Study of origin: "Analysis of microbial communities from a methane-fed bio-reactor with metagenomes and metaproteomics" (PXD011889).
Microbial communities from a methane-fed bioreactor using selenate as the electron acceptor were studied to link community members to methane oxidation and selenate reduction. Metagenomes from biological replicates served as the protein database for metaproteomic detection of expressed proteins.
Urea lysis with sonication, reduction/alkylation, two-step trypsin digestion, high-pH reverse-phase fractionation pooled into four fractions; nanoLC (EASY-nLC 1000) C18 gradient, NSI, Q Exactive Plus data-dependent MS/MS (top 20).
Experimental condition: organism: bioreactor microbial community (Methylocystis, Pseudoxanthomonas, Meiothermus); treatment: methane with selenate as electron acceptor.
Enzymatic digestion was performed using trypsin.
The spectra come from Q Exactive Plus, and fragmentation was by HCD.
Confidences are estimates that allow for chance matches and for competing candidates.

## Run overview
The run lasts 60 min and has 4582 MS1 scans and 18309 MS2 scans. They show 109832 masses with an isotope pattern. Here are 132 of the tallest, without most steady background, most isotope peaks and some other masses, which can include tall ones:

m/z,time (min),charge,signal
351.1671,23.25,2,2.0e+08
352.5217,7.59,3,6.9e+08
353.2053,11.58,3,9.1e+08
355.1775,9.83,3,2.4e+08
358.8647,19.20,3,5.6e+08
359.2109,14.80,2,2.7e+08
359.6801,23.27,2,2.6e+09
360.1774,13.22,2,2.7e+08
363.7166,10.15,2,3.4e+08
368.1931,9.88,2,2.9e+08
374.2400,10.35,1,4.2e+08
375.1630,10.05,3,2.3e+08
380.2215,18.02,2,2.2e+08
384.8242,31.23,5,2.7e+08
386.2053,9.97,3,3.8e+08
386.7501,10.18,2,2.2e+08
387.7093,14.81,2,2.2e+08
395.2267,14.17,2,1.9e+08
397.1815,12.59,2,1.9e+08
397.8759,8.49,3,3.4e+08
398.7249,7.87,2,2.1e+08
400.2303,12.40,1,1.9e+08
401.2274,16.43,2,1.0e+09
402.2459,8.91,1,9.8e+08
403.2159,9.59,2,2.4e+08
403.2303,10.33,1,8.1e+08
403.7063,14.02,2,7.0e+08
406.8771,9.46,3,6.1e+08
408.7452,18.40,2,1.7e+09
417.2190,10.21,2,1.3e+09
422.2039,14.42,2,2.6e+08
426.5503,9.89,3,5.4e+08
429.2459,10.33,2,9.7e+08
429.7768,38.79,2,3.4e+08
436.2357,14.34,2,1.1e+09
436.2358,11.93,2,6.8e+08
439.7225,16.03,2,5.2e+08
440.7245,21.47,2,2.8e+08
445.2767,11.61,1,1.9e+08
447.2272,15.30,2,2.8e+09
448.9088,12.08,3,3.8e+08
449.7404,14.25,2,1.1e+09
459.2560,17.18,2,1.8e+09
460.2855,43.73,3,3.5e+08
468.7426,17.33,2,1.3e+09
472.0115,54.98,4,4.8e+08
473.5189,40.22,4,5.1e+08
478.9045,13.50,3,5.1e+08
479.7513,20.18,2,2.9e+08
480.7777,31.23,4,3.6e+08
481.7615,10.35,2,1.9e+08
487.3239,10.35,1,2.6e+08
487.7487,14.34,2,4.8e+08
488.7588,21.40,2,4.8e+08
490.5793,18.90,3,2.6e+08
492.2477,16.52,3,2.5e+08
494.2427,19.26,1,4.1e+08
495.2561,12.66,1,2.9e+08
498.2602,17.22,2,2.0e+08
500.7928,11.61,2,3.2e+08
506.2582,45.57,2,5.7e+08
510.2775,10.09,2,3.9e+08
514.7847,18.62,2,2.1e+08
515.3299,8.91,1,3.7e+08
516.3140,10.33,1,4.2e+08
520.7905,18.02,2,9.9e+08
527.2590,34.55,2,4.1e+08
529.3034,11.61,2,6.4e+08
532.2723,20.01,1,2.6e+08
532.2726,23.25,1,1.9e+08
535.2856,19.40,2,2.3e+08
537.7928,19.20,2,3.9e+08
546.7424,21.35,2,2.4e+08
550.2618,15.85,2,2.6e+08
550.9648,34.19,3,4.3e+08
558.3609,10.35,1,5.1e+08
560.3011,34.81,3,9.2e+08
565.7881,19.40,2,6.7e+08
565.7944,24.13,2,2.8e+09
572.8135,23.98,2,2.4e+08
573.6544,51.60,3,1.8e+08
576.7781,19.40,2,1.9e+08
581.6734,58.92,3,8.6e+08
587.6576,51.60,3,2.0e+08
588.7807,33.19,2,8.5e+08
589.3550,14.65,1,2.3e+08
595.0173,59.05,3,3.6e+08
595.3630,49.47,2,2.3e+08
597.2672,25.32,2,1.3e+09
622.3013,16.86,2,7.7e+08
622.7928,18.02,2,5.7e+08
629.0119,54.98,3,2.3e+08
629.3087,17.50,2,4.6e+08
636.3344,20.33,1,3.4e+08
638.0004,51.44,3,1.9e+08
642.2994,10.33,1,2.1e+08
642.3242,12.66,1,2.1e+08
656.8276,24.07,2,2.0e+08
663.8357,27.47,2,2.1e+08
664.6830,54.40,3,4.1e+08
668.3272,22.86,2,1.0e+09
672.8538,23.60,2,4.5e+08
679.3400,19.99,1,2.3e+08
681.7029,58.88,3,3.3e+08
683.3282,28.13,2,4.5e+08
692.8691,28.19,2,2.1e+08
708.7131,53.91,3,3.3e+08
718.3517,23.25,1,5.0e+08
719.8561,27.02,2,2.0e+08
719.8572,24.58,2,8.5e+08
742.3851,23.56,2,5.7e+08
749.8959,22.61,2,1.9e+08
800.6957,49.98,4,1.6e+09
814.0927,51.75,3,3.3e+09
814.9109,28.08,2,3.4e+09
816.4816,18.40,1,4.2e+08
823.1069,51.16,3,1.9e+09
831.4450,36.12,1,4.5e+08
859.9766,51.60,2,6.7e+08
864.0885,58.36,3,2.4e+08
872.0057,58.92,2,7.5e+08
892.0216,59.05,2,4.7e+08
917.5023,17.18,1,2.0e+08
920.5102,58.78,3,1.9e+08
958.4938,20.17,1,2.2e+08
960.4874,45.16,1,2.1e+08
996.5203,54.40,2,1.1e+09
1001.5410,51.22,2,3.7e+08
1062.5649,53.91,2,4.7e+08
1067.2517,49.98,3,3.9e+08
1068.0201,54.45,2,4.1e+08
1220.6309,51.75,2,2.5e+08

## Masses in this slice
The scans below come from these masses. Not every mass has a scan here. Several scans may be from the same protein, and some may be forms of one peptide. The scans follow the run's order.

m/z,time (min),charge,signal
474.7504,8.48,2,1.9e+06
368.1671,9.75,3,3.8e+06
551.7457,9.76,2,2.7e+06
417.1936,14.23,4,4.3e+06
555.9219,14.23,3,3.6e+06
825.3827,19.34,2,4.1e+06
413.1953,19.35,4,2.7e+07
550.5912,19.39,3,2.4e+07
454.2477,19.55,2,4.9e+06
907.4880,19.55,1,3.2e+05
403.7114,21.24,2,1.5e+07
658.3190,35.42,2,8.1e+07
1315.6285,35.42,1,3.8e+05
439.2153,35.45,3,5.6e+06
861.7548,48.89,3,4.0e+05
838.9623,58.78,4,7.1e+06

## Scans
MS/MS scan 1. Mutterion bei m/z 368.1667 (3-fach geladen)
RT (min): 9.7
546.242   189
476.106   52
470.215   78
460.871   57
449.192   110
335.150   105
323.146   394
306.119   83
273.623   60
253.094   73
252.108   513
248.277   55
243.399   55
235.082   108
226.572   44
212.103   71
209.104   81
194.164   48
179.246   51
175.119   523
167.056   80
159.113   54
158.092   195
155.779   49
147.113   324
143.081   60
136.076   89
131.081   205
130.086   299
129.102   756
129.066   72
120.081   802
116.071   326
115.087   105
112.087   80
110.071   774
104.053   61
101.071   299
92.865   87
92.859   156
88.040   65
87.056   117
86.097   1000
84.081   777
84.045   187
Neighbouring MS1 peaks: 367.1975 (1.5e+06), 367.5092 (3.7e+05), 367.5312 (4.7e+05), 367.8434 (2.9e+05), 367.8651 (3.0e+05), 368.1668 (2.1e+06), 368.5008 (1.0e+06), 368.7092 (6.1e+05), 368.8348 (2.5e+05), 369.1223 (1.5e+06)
Top candidate: NHAFSPNC[Carbamidomethyl]R, 99%
Interpreted peaks:
m/z 175.119: y1
m/z 335.150: y2
m/z 449.192: y3
m/z 546.242: y4
m/z 273.623: y4++
m/z 252.108: b2
m/z 323.146: b3
m/z 470.215: b4
m/z 158.092: y1-NH3
m/z 235.082: b2-NH3
m/z 306.119: b3-NH3
m/z 87.056: a1
m/z 209.104: internal HA
m/z 212.103: internal PN
m/z 110.071: immonium H
m/z 112.087: immonium R-NH3
m/z 120.081: immonium F

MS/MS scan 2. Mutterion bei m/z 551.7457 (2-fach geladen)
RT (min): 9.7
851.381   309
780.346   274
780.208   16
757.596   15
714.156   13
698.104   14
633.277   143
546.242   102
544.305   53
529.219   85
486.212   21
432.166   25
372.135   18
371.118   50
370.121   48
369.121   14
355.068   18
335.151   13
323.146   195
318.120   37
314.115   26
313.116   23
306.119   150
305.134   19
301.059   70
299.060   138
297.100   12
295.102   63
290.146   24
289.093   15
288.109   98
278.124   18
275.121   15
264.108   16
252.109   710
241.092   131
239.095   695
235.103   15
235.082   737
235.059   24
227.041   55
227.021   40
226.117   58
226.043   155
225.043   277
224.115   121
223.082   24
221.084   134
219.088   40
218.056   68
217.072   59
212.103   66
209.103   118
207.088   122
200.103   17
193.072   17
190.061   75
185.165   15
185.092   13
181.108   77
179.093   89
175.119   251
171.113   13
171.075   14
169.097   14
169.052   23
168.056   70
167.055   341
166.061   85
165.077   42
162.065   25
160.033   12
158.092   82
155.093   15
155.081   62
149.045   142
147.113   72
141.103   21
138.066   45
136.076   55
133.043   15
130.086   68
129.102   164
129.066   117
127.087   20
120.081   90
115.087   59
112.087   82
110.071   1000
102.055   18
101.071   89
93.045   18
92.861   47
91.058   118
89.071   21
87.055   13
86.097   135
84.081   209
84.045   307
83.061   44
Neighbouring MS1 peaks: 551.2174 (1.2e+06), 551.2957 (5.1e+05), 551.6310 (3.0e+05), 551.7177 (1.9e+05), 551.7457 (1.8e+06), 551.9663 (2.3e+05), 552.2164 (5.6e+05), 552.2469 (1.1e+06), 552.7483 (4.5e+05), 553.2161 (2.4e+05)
Same neutral mass as scan 1, in a different charge state and at about the same time. Recurring here: that scan's b2, b3, y1, y2 and y4.
Top candidate: NHAFSPNC[Carbamidomethyl]R, 99%
Interpreted peaks:
m/z 175.119: y1
m/z 335.151: y2
m/z 546.242: y4
m/z 633.277: y5
m/z 780.346: y6
m/z 851.381: y7
m/z 252.109: b2
m/z 323.146: b3
m/z 158.092: y1-NH3
m/z 318.120: y2-NH3
m/z 432.166: y3-NH3
m/z 529.219: y4-NH3
m/z 486.212: y8-NH3++
m/z 235.082: b2-NH3
m/z 305.134: b3-H2O
m/z 306.119: b3-NH3
m/z 87.055: a1
m/z 224.115: a2
m/z 181.108: internal HA-CO
m/z 185.092: internal SP
m/z 209.103: internal HA
m/z 212.103: internal PN
m/z 372.135: internal PNC[Carbamidomethyl]
m/z 110.071: immonium H
m/z 112.087: immonium R-NH3
m/z 120.081: immonium F
m/z 133.043: immonium C(cam)

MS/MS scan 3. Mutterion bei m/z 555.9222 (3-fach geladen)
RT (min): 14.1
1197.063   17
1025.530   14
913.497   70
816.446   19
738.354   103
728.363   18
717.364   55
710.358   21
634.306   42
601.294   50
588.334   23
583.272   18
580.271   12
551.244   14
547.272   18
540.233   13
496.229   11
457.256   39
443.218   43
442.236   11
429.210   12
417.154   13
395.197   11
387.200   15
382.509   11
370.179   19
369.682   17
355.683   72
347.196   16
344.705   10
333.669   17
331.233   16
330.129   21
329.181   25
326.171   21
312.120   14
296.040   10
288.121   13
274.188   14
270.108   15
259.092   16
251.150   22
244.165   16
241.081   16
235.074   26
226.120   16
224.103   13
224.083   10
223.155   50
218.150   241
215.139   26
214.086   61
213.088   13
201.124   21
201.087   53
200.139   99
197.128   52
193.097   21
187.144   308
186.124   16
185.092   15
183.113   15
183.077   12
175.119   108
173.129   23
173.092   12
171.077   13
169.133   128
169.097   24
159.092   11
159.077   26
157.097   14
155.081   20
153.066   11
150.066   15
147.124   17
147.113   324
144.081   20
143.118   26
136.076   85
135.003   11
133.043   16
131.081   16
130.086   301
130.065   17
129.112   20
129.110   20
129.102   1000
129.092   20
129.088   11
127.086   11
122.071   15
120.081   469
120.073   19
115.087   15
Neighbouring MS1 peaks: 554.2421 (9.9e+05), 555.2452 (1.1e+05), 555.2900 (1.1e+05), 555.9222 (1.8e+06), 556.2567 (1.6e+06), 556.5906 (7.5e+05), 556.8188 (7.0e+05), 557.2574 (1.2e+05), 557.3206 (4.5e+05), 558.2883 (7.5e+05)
Top candidate: TLDRDHFM[Oxidation]SAEEAK, 99%
Interpreted peaks:
m/z 147.113: y1
m/z 218.150: y2
m/z 347.196: y3
m/z 547.272: y5
m/z 634.306: y6
m/z 215.139: b2
m/z 601.294: b5
m/z 738.354: b6
m/z 369.682: b6++
m/z 443.218: b7++
m/z 129.102: y1-H2O
m/z 130.086: y1-NH3
m/z 200.139: y2-H2O
m/z 201.124: y2-NH3
m/z 329.181: y3-H2O
m/z 197.128: b2-H2O
m/z 551.244: b9-H2O++
m/z 187.144: a2
m/z 710.358: a6
m/z 131.081: internal SA-CO
m/z 159.077: internal SA
m/z 173.092: internal AE-CO
m/z 183.077: internal AE-H2O
m/z 201.087: internal AE
m/z 235.074: internal M[Oxidation]S
m/z 241.081: internal EE-H2O
m/z 259.092: internal EE
m/z 270.108: internal SAE-H2O
m/z 288.121: internal SAE
m/z 312.120: internal AEE-H2O
m/z 330.129: internal AEE
m/z 120.081: immonium F
m/z 129.112: immonium R

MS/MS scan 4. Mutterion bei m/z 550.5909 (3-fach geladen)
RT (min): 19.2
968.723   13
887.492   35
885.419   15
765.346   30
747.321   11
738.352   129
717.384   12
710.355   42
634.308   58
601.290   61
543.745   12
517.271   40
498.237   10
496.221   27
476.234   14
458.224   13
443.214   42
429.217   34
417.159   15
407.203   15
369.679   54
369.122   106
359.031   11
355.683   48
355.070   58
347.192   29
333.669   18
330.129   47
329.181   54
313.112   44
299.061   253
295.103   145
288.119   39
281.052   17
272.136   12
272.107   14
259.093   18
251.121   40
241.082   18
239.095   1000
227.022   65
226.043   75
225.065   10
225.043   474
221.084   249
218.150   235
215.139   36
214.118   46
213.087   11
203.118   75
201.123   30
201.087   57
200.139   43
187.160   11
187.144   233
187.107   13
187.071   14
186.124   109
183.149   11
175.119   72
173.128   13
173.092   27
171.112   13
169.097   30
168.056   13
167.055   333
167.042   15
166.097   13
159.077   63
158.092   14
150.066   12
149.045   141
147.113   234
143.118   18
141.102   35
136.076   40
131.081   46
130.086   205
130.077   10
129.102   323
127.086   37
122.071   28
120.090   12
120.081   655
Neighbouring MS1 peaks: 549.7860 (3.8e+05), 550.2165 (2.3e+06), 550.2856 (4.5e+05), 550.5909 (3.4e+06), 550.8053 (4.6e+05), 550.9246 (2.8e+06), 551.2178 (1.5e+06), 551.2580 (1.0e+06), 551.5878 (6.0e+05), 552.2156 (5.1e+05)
Compared with scan 3, the neutral mass is about 15.99 Da lighter. Shared peaks include that scan's b5, b6, b6++, b7++, y1, y2, y3 and y6.
Top candidate: TLDRDHFMSAEEAK, 99%
Interpreted peaks:
m/z 147.113: y1
m/z 218.150: y2
m/z 347.192: y3
m/z 476.234: y4
m/z 634.308: y6
m/z 765.346: y7
m/z 215.139: b2
m/z 601.290: b5
m/z 738.352: b6
m/z 369.679: b6++
m/z 885.419: b7
m/z 443.214: b7++
m/z 129.102: y1-H2O
m/z 130.086: y1-NH3
m/z 200.139: y2-H2O
m/z 201.123: y2-NH3
m/z 329.181: y3-H2O
m/z 458.224: y4-H2O
m/z 187.144: a2
m/z 710.355: a6
m/z 288.119: internal SAE
m/z 330.129: internal AEE
m/z 417.159: internal SAEE
m/z 120.081: immonium F

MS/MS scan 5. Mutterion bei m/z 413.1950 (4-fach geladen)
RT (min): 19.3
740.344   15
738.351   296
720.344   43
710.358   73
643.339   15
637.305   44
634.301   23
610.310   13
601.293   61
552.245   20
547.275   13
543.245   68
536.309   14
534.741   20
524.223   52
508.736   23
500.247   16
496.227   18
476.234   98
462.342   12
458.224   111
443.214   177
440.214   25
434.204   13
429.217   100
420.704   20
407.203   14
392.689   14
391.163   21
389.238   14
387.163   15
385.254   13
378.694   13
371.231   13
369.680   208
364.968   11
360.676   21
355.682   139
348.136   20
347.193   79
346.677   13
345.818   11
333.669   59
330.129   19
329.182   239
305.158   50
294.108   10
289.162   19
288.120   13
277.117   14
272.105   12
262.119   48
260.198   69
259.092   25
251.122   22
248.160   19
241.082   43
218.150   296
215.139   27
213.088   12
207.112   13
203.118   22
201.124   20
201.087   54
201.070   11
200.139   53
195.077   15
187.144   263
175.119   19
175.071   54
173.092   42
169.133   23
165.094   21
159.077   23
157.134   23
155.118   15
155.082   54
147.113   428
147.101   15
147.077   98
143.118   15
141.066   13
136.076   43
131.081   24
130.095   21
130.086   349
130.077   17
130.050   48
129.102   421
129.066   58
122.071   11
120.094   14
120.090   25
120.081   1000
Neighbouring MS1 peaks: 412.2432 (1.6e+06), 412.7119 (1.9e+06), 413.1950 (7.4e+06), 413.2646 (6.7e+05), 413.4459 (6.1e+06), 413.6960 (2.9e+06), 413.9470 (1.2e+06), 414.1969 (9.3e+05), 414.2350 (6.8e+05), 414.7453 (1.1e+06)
The same neutral mass as scan 4, at another charge and at about the same time. Recurring here: scan 4's b6, b6++, b7++, y1, y2, y3, y4 and y6.
Top candidate: TLDRDHFMSAEEAK, 99%
Interpreted peaks:
m/z 147.113: y1
m/z 218.150: y2
m/z 347.193: y3
m/z 476.234: y4
m/z 547.275: y5
m/z 634.301: y6
m/z 215.139: b2
m/z 601.293: b5
m/z 738.351: b6
m/z 369.680: b6++
m/z 443.214: b7++
m/z 508.736: b8++
m/z 552.245: b9++
m/z 129.102: y1-H2O
m/z 130.086: y1-NH3
m/z 200.139: y2-H2O
m/z 201.124: y2-NH3
m/z 329.182: y3-H2O
m/z 165.094: y3-H2O++
m/z 458.224: y4-H2O
m/z 720.344: b6-H2O
m/z 360.676: b6-H2O++
m/z 434.204: b7-H2O++
m/z 543.245: b9-H2O++
m/z 187.144: a2
m/z 710.358: a6
m/z 131.081: internal SA-CO
m/z 141.066: internal SA-H2O
m/z 159.077: internal SA
m/z 173.092: internal AE-CO
m/z 201.087: internal AE
m/z 241.082: internal EE-H2O
m/z 259.092: internal EE
m/z 288.120: internal SAE
m/z 330.129: internal AEE
m/z 387.163: internal DRD
m/z 500.247: internal LDRD
m/z 524.223: internal DRDH
m/z 120.081: immonium F

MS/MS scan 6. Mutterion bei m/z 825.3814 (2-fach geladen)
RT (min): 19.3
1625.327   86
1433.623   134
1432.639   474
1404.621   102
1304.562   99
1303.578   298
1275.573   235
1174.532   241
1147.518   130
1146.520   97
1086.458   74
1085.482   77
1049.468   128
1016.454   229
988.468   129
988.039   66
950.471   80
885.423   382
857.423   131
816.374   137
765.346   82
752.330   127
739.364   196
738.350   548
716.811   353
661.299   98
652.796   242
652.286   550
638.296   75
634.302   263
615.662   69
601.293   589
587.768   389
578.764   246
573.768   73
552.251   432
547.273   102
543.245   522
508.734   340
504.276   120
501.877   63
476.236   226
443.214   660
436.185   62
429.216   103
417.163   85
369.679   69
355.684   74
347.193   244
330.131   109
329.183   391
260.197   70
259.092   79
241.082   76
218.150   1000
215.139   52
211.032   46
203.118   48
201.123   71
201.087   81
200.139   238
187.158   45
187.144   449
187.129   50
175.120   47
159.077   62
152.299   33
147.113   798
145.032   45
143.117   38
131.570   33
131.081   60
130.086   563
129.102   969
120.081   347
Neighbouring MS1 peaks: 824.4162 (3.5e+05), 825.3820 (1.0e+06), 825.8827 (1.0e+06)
The same neutral mass as scan 4, at another charge and at about the same time. Shared peaks include scan 4's b7, b7++, y1, y2, y3, y4, y6 and y7.
Top candidate: TLDRDHFMSAEEAK, 99%
Interpreted peaks:
m/z 147.113: y1
m/z 218.150: y2
m/z 347.193: y3
m/z 476.236: y4
m/z 547.273: y5
m/z 634.302: y6
m/z 765.346: y7
m/z 1049.468: y9
m/z 215.139: b2
m/z 601.293: b5
m/z 738.350: b6
m/z 885.423: b7
m/z 443.214: b7++
m/z 1016.454: b8
m/z 508.734: b8++
m/z 552.251: b9++
m/z 1174.532: b10
m/z 587.768: b10++
m/z 1303.578: b11
m/z 652.286: b11++
m/z 716.811: b12++
m/z 752.330: b13++
m/z 129.102: y1-H2O
m/z 130.086: y1-NH3
m/z 200.139: y2-H2O
m/z 201.123: y2-NH3
m/z 329.183: y3-H2O
m/z 1085.482: b9-H2O
m/z 1086.458: b9-NH3
m/z 543.245: b9-H2O++
m/z 578.764: b10-H2O++
m/z 187.144: a2
m/z 857.423: a7
m/z 988.468: a8
m/z 1275.573: a11
m/z 816.374: precursor-H2O++
m/z 131.081: internal SA-CO
m/z 159.077: internal SA
m/z 201.087: internal AE
m/z 241.082: internal EE-H2O
m/z 259.092: internal EE
m/z 330.131: internal AEE
m/z 417.163: internal SAEE
m/z 120.081: immonium F

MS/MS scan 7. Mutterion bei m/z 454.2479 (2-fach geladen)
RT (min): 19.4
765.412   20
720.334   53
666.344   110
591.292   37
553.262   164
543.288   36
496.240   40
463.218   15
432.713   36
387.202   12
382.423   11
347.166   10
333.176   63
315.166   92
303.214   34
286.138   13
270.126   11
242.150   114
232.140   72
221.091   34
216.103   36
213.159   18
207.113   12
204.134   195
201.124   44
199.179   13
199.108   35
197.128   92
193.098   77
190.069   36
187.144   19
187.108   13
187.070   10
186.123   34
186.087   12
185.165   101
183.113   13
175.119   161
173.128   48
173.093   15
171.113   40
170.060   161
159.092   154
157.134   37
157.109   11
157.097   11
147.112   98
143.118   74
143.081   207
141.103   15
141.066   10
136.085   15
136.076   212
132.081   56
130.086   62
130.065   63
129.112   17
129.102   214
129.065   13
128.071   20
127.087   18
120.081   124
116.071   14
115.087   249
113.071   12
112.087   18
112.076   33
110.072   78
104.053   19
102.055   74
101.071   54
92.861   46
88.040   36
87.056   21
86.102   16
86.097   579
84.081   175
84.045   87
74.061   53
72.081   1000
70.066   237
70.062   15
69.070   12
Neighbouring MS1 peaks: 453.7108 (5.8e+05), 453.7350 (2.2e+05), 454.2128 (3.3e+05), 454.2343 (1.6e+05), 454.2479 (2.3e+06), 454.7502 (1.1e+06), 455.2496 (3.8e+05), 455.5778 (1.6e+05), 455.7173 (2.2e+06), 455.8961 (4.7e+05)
Top candidate: AAVLGYEGK, 99%
Interpreted peaks:
m/z 147.112: y1
m/z 204.134: y2
m/z 333.176: y3
m/z 496.240: y4
m/z 553.262: y5
m/z 666.344: y6
m/z 765.412: y7
m/z 143.081: b2
m/z 242.150: b3
m/z 129.102: y1-H2O
m/z 130.086: y1-NH3
m/z 186.123: y2-H2O
m/z 187.108: y2-NH3
m/z 315.166: y3-H2O
m/z 115.087: a2
m/z 143.118: internal AV-CO
m/z 171.113: internal AV
m/z 185.165: internal VL-CO
m/z 187.070: internal EG
m/z 193.098: internal GY-CO
m/z 213.159: internal VL
m/z 221.091: internal GY
m/z 463.218: internal LGYE
m/z 72.081: immonium V
m/z 84.045: immonium E-H2O
m/z 84.081: immonium K-NH3
m/z 86.097: immonium L/I
m/z 102.055: immonium E
m/z 136.076: immonium Y

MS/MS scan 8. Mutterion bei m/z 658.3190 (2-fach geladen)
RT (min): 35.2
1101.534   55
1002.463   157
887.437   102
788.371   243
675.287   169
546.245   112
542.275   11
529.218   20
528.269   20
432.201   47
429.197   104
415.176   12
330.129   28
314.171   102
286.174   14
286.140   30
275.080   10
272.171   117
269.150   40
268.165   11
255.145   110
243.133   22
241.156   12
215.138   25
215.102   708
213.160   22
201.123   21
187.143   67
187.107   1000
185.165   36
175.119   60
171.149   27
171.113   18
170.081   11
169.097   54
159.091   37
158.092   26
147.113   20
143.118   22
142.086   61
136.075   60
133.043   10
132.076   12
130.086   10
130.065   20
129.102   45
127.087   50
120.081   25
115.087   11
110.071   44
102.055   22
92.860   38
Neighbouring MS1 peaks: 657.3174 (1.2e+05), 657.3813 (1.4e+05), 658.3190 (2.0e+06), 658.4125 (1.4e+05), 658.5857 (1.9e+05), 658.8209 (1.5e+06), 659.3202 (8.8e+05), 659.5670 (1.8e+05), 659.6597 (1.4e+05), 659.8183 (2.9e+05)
Top candidate: DVVDVLENC[Carbamidomethyl]PR, 99%
Interpreted peaks:
m/z 175.119: y1
m/z 272.171: y2
m/z 432.201: y3
m/z 546.245: y4
m/z 675.287: y5
m/z 788.371: y6
m/z 887.437: y7
m/z 1002.463: y8
m/z 1101.534: y9
m/z 215.102: b2
m/z 314.171: b3
m/z 429.197: b4
m/z 528.269: b5
m/z 158.092: y1-NH3
m/z 255.145: y2-NH3
m/z 415.176: y3-NH3
m/z 529.218: y4-NH3
m/z 187.107: a2
m/z 286.174: a3
m/z 185.165: internal VL-CO
m/z 213.160: internal VL
m/z 215.138: internal LE-CO
m/z 243.133: internal LE
m/z 275.080: internal NC[Carbamidomethyl]
m/z 102.055: immonium E
m/z 133.043: immonium C(cam)

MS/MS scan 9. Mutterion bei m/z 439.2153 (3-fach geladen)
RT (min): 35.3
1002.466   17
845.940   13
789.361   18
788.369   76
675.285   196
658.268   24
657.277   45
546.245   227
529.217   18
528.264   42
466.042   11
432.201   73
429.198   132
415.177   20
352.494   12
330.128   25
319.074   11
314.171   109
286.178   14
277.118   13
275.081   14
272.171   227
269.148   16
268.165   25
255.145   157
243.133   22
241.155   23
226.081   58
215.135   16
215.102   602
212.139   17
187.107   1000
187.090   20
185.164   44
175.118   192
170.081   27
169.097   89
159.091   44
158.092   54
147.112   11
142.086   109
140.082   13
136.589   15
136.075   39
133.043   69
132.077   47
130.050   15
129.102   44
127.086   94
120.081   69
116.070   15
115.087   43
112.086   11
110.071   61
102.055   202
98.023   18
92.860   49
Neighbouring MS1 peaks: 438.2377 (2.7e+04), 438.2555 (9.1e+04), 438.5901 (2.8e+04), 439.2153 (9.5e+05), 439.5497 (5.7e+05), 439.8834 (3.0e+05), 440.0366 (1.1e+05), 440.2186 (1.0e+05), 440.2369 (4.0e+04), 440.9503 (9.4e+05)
Same neutral mass as scan 8, at another charge and at about the same time. Shared peaks include scan 8's b5, y1, y2, y3, y4, y5, y6 and y8.
Top candidate: DVVDVLENC[Carbamidomethyl]PR, 99%
Interpreted peaks:
m/z 175.118: y1
m/z 272.171: y2
m/z 136.589: y2++
m/z 432.201: y3
m/z 546.245: y4
m/z 675.285: y5
m/z 788.369: y6
m/z 1002.466: y8
m/z 215.102: b2
m/z 314.171: b3
m/z 429.198: b4
m/z 528.264: b5
m/z 158.092: y1-NH3
m/z 255.145: y2-NH3
m/z 415.177: y3-NH3
m/z 529.217: y4-NH3
m/z 657.277: y5-H2O
m/z 187.107: a2
m/z 286.178: a3
m/z 243.133: internal LE
m/z 275.081: internal NC[Carbamidomethyl]
m/z 102.055: immonium E
m/z 112.086: immonium R-NH3
m/z 133.043: immonium C(cam)

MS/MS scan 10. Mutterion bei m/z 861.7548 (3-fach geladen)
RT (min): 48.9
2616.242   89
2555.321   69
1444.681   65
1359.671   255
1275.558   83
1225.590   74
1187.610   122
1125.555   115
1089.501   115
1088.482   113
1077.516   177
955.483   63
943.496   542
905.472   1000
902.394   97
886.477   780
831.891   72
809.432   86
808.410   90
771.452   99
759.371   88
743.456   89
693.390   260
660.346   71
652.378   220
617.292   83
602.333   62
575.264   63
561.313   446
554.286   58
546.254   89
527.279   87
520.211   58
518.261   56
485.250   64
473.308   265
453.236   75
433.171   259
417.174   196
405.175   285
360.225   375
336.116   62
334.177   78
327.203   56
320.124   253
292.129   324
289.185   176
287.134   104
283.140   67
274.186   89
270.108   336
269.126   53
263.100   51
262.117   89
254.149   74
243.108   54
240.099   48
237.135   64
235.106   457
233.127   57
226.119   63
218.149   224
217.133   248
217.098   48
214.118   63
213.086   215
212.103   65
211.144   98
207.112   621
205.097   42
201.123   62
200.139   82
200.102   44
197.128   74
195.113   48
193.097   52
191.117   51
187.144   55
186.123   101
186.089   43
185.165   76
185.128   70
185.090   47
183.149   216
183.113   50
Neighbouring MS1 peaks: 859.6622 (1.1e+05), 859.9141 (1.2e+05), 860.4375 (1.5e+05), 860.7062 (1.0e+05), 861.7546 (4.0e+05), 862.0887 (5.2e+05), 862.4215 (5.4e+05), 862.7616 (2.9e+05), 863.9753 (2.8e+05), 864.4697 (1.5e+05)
Top candidate: AYGLRPIDGPFGDFGDPDGYIAAAK, 99%
Interpreted peaks:
m/z 218.149: y2
m/z 289.185: y3
m/z 360.225: y4
m/z 473.308: y5
m/z 693.390: y7
m/z 808.410: y8
m/z 905.472: y9
m/z 453.236: y9++
m/z 1077.516: y11
m/z 235.106: b2
m/z 292.129: b3
m/z 561.313: b5
m/z 771.452: b7
m/z 886.477: b8
m/z 943.496: b9
m/z 1187.610: b11
m/z 1359.671: b13
m/z 200.139: y2-H2O
m/z 201.123: y2-NH3
m/z 217.098: b2-H2O
m/z 207.112: a2
m/z 743.456: a7
m/z 183.149: internal PI-CO
m/z 185.090: internal DP-CO
m/z 185.128: internal IA
m/z 205.097: internal FG
m/z 211.144: internal PI
m/z 213.086: internal DP
m/z 214.118: internal AAA
m/z 263.100: internal DF
m/z 270.108: internal DGP
m/z 320.124: internal FGD
m/z 327.203: internal IAAA
m/z 334.177: internal YGL
m/z 336.116: internal DGY
m/z 417.174: internal DGPF
m/z 433.171: internal PDGY
m/z 546.254: internal PDGYI
m/z 617.292: internal PDGYIA

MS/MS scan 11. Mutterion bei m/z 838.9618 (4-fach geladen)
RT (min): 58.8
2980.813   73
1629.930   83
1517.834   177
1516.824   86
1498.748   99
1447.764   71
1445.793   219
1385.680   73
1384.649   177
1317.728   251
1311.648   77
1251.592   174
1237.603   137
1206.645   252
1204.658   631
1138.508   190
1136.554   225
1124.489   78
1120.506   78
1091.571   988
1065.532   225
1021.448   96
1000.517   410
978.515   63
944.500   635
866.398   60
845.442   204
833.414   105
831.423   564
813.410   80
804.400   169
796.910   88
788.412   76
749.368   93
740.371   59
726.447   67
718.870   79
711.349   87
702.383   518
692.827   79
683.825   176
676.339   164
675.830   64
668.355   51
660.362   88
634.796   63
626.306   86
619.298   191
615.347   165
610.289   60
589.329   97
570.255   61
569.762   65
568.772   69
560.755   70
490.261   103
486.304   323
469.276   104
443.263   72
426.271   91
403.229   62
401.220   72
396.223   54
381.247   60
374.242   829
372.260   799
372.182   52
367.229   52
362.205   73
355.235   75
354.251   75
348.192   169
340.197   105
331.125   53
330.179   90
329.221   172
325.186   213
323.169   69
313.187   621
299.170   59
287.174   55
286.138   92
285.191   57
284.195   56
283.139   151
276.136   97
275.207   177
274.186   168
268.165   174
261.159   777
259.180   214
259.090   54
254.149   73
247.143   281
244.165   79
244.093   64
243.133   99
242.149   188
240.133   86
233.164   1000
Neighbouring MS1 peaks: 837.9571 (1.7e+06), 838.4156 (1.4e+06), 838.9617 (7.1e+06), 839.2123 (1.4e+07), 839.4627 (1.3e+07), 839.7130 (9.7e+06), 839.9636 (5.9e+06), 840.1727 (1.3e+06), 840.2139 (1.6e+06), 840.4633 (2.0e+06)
Top candidate: IIFLTGPVEDHMASVIIAQLLFLESENPKK, 90%
Interpreted peaks:
m/z 275.207: y2
m/z 372.260: y3
m/z 486.304: y4
m/z 615.347: y5
m/z 702.383: y6
m/z 831.423: y7
m/z 944.500: y8
m/z 1091.571: y9
m/z 1204.658: y10
m/z 1317.728: y11
m/z 1445.793: y12
m/z 1516.824: y13
m/z 1629.930: y14
m/z 374.242: b3
m/z 354.251: y3-H2O
m/z 355.235: y3-NH3
m/z 469.276: y4-NH3
m/z 299.170: y5-H2O++
m/z 813.410: y7-H2O
m/z 668.355: b12-H2O++
m/z 796.910: b15-H2O++
m/z 254.149: internal GPV
m/z 313.187: internal IAQ
m/z 331.125: internal SEN
m/z 340.197: internal NPK
m/z 362.205: internal FLT
m/z 426.271: internal IIAQ

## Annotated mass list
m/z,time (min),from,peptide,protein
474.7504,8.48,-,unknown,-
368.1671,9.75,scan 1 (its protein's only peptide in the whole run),NHAFSPNC[Carbamidomethyl]R,Uncharacterized protein (A0A9W6GTY1) (rests on one peptide)
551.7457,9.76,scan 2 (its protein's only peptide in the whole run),NHAFSPNC[Carbamidomethyl]R,Uncharacterized protein (A0A9W6GTY1) (rests on one peptide)
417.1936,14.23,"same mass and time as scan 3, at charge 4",TLDRDHFM[Oxidation]SAEEAK,clpP
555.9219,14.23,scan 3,TLDRDHFM[Oxidation]SAEEAK,clpP
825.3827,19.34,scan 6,TLDRDHFMSAEEAK,clpP
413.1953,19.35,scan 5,TLDRDHFMSAEEAK,clpP
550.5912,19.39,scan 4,TLDRDHFMSAEEAK,clpP
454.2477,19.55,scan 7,AAVLGYEGK,CoA ester lyase (A0ABX6EL79)
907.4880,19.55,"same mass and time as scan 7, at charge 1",AAVLGYEGK,CoA ester lyase (A0ABX6EL79)
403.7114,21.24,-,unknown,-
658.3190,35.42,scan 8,DVVDVLENC[Carbamidomethyl]PR,CoA ester lyase (A0ABX6EL79)
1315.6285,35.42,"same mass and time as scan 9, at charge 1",DVVDVLENC[Carbamidomethyl]PR,CoA ester lyase (A0ABX6EL79)
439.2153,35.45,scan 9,DVVDVLENC[Carbamidomethyl]PR,CoA ester lyase (A0ABX6EL79)
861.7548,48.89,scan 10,AYGLRPIDGPFGDFGDPDGYIAAAK,CoA ester lyase (A0ABX6EL79)
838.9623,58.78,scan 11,IIFLTGPVEDHMASVIIAQLLFLESENPKK,clpP

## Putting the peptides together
- Scans 3, 4, 5, 6 and 11: 2 peptides of ATP-dependent Clp protease proteolytic subunit (clpP, A0A9W6GSI5, Methylocystis echinoides). These scans cover residues 38-67 and 177-190 of its 211 residues.
- Scans 7, 8, 9 and 10: 3 peptides of CoA ester lyase (F7D13_11800, A0ABX6EL79, Methylocystis rosea). These scans cover residues 88-98, 219-243 and 245-253 of its 323 residues.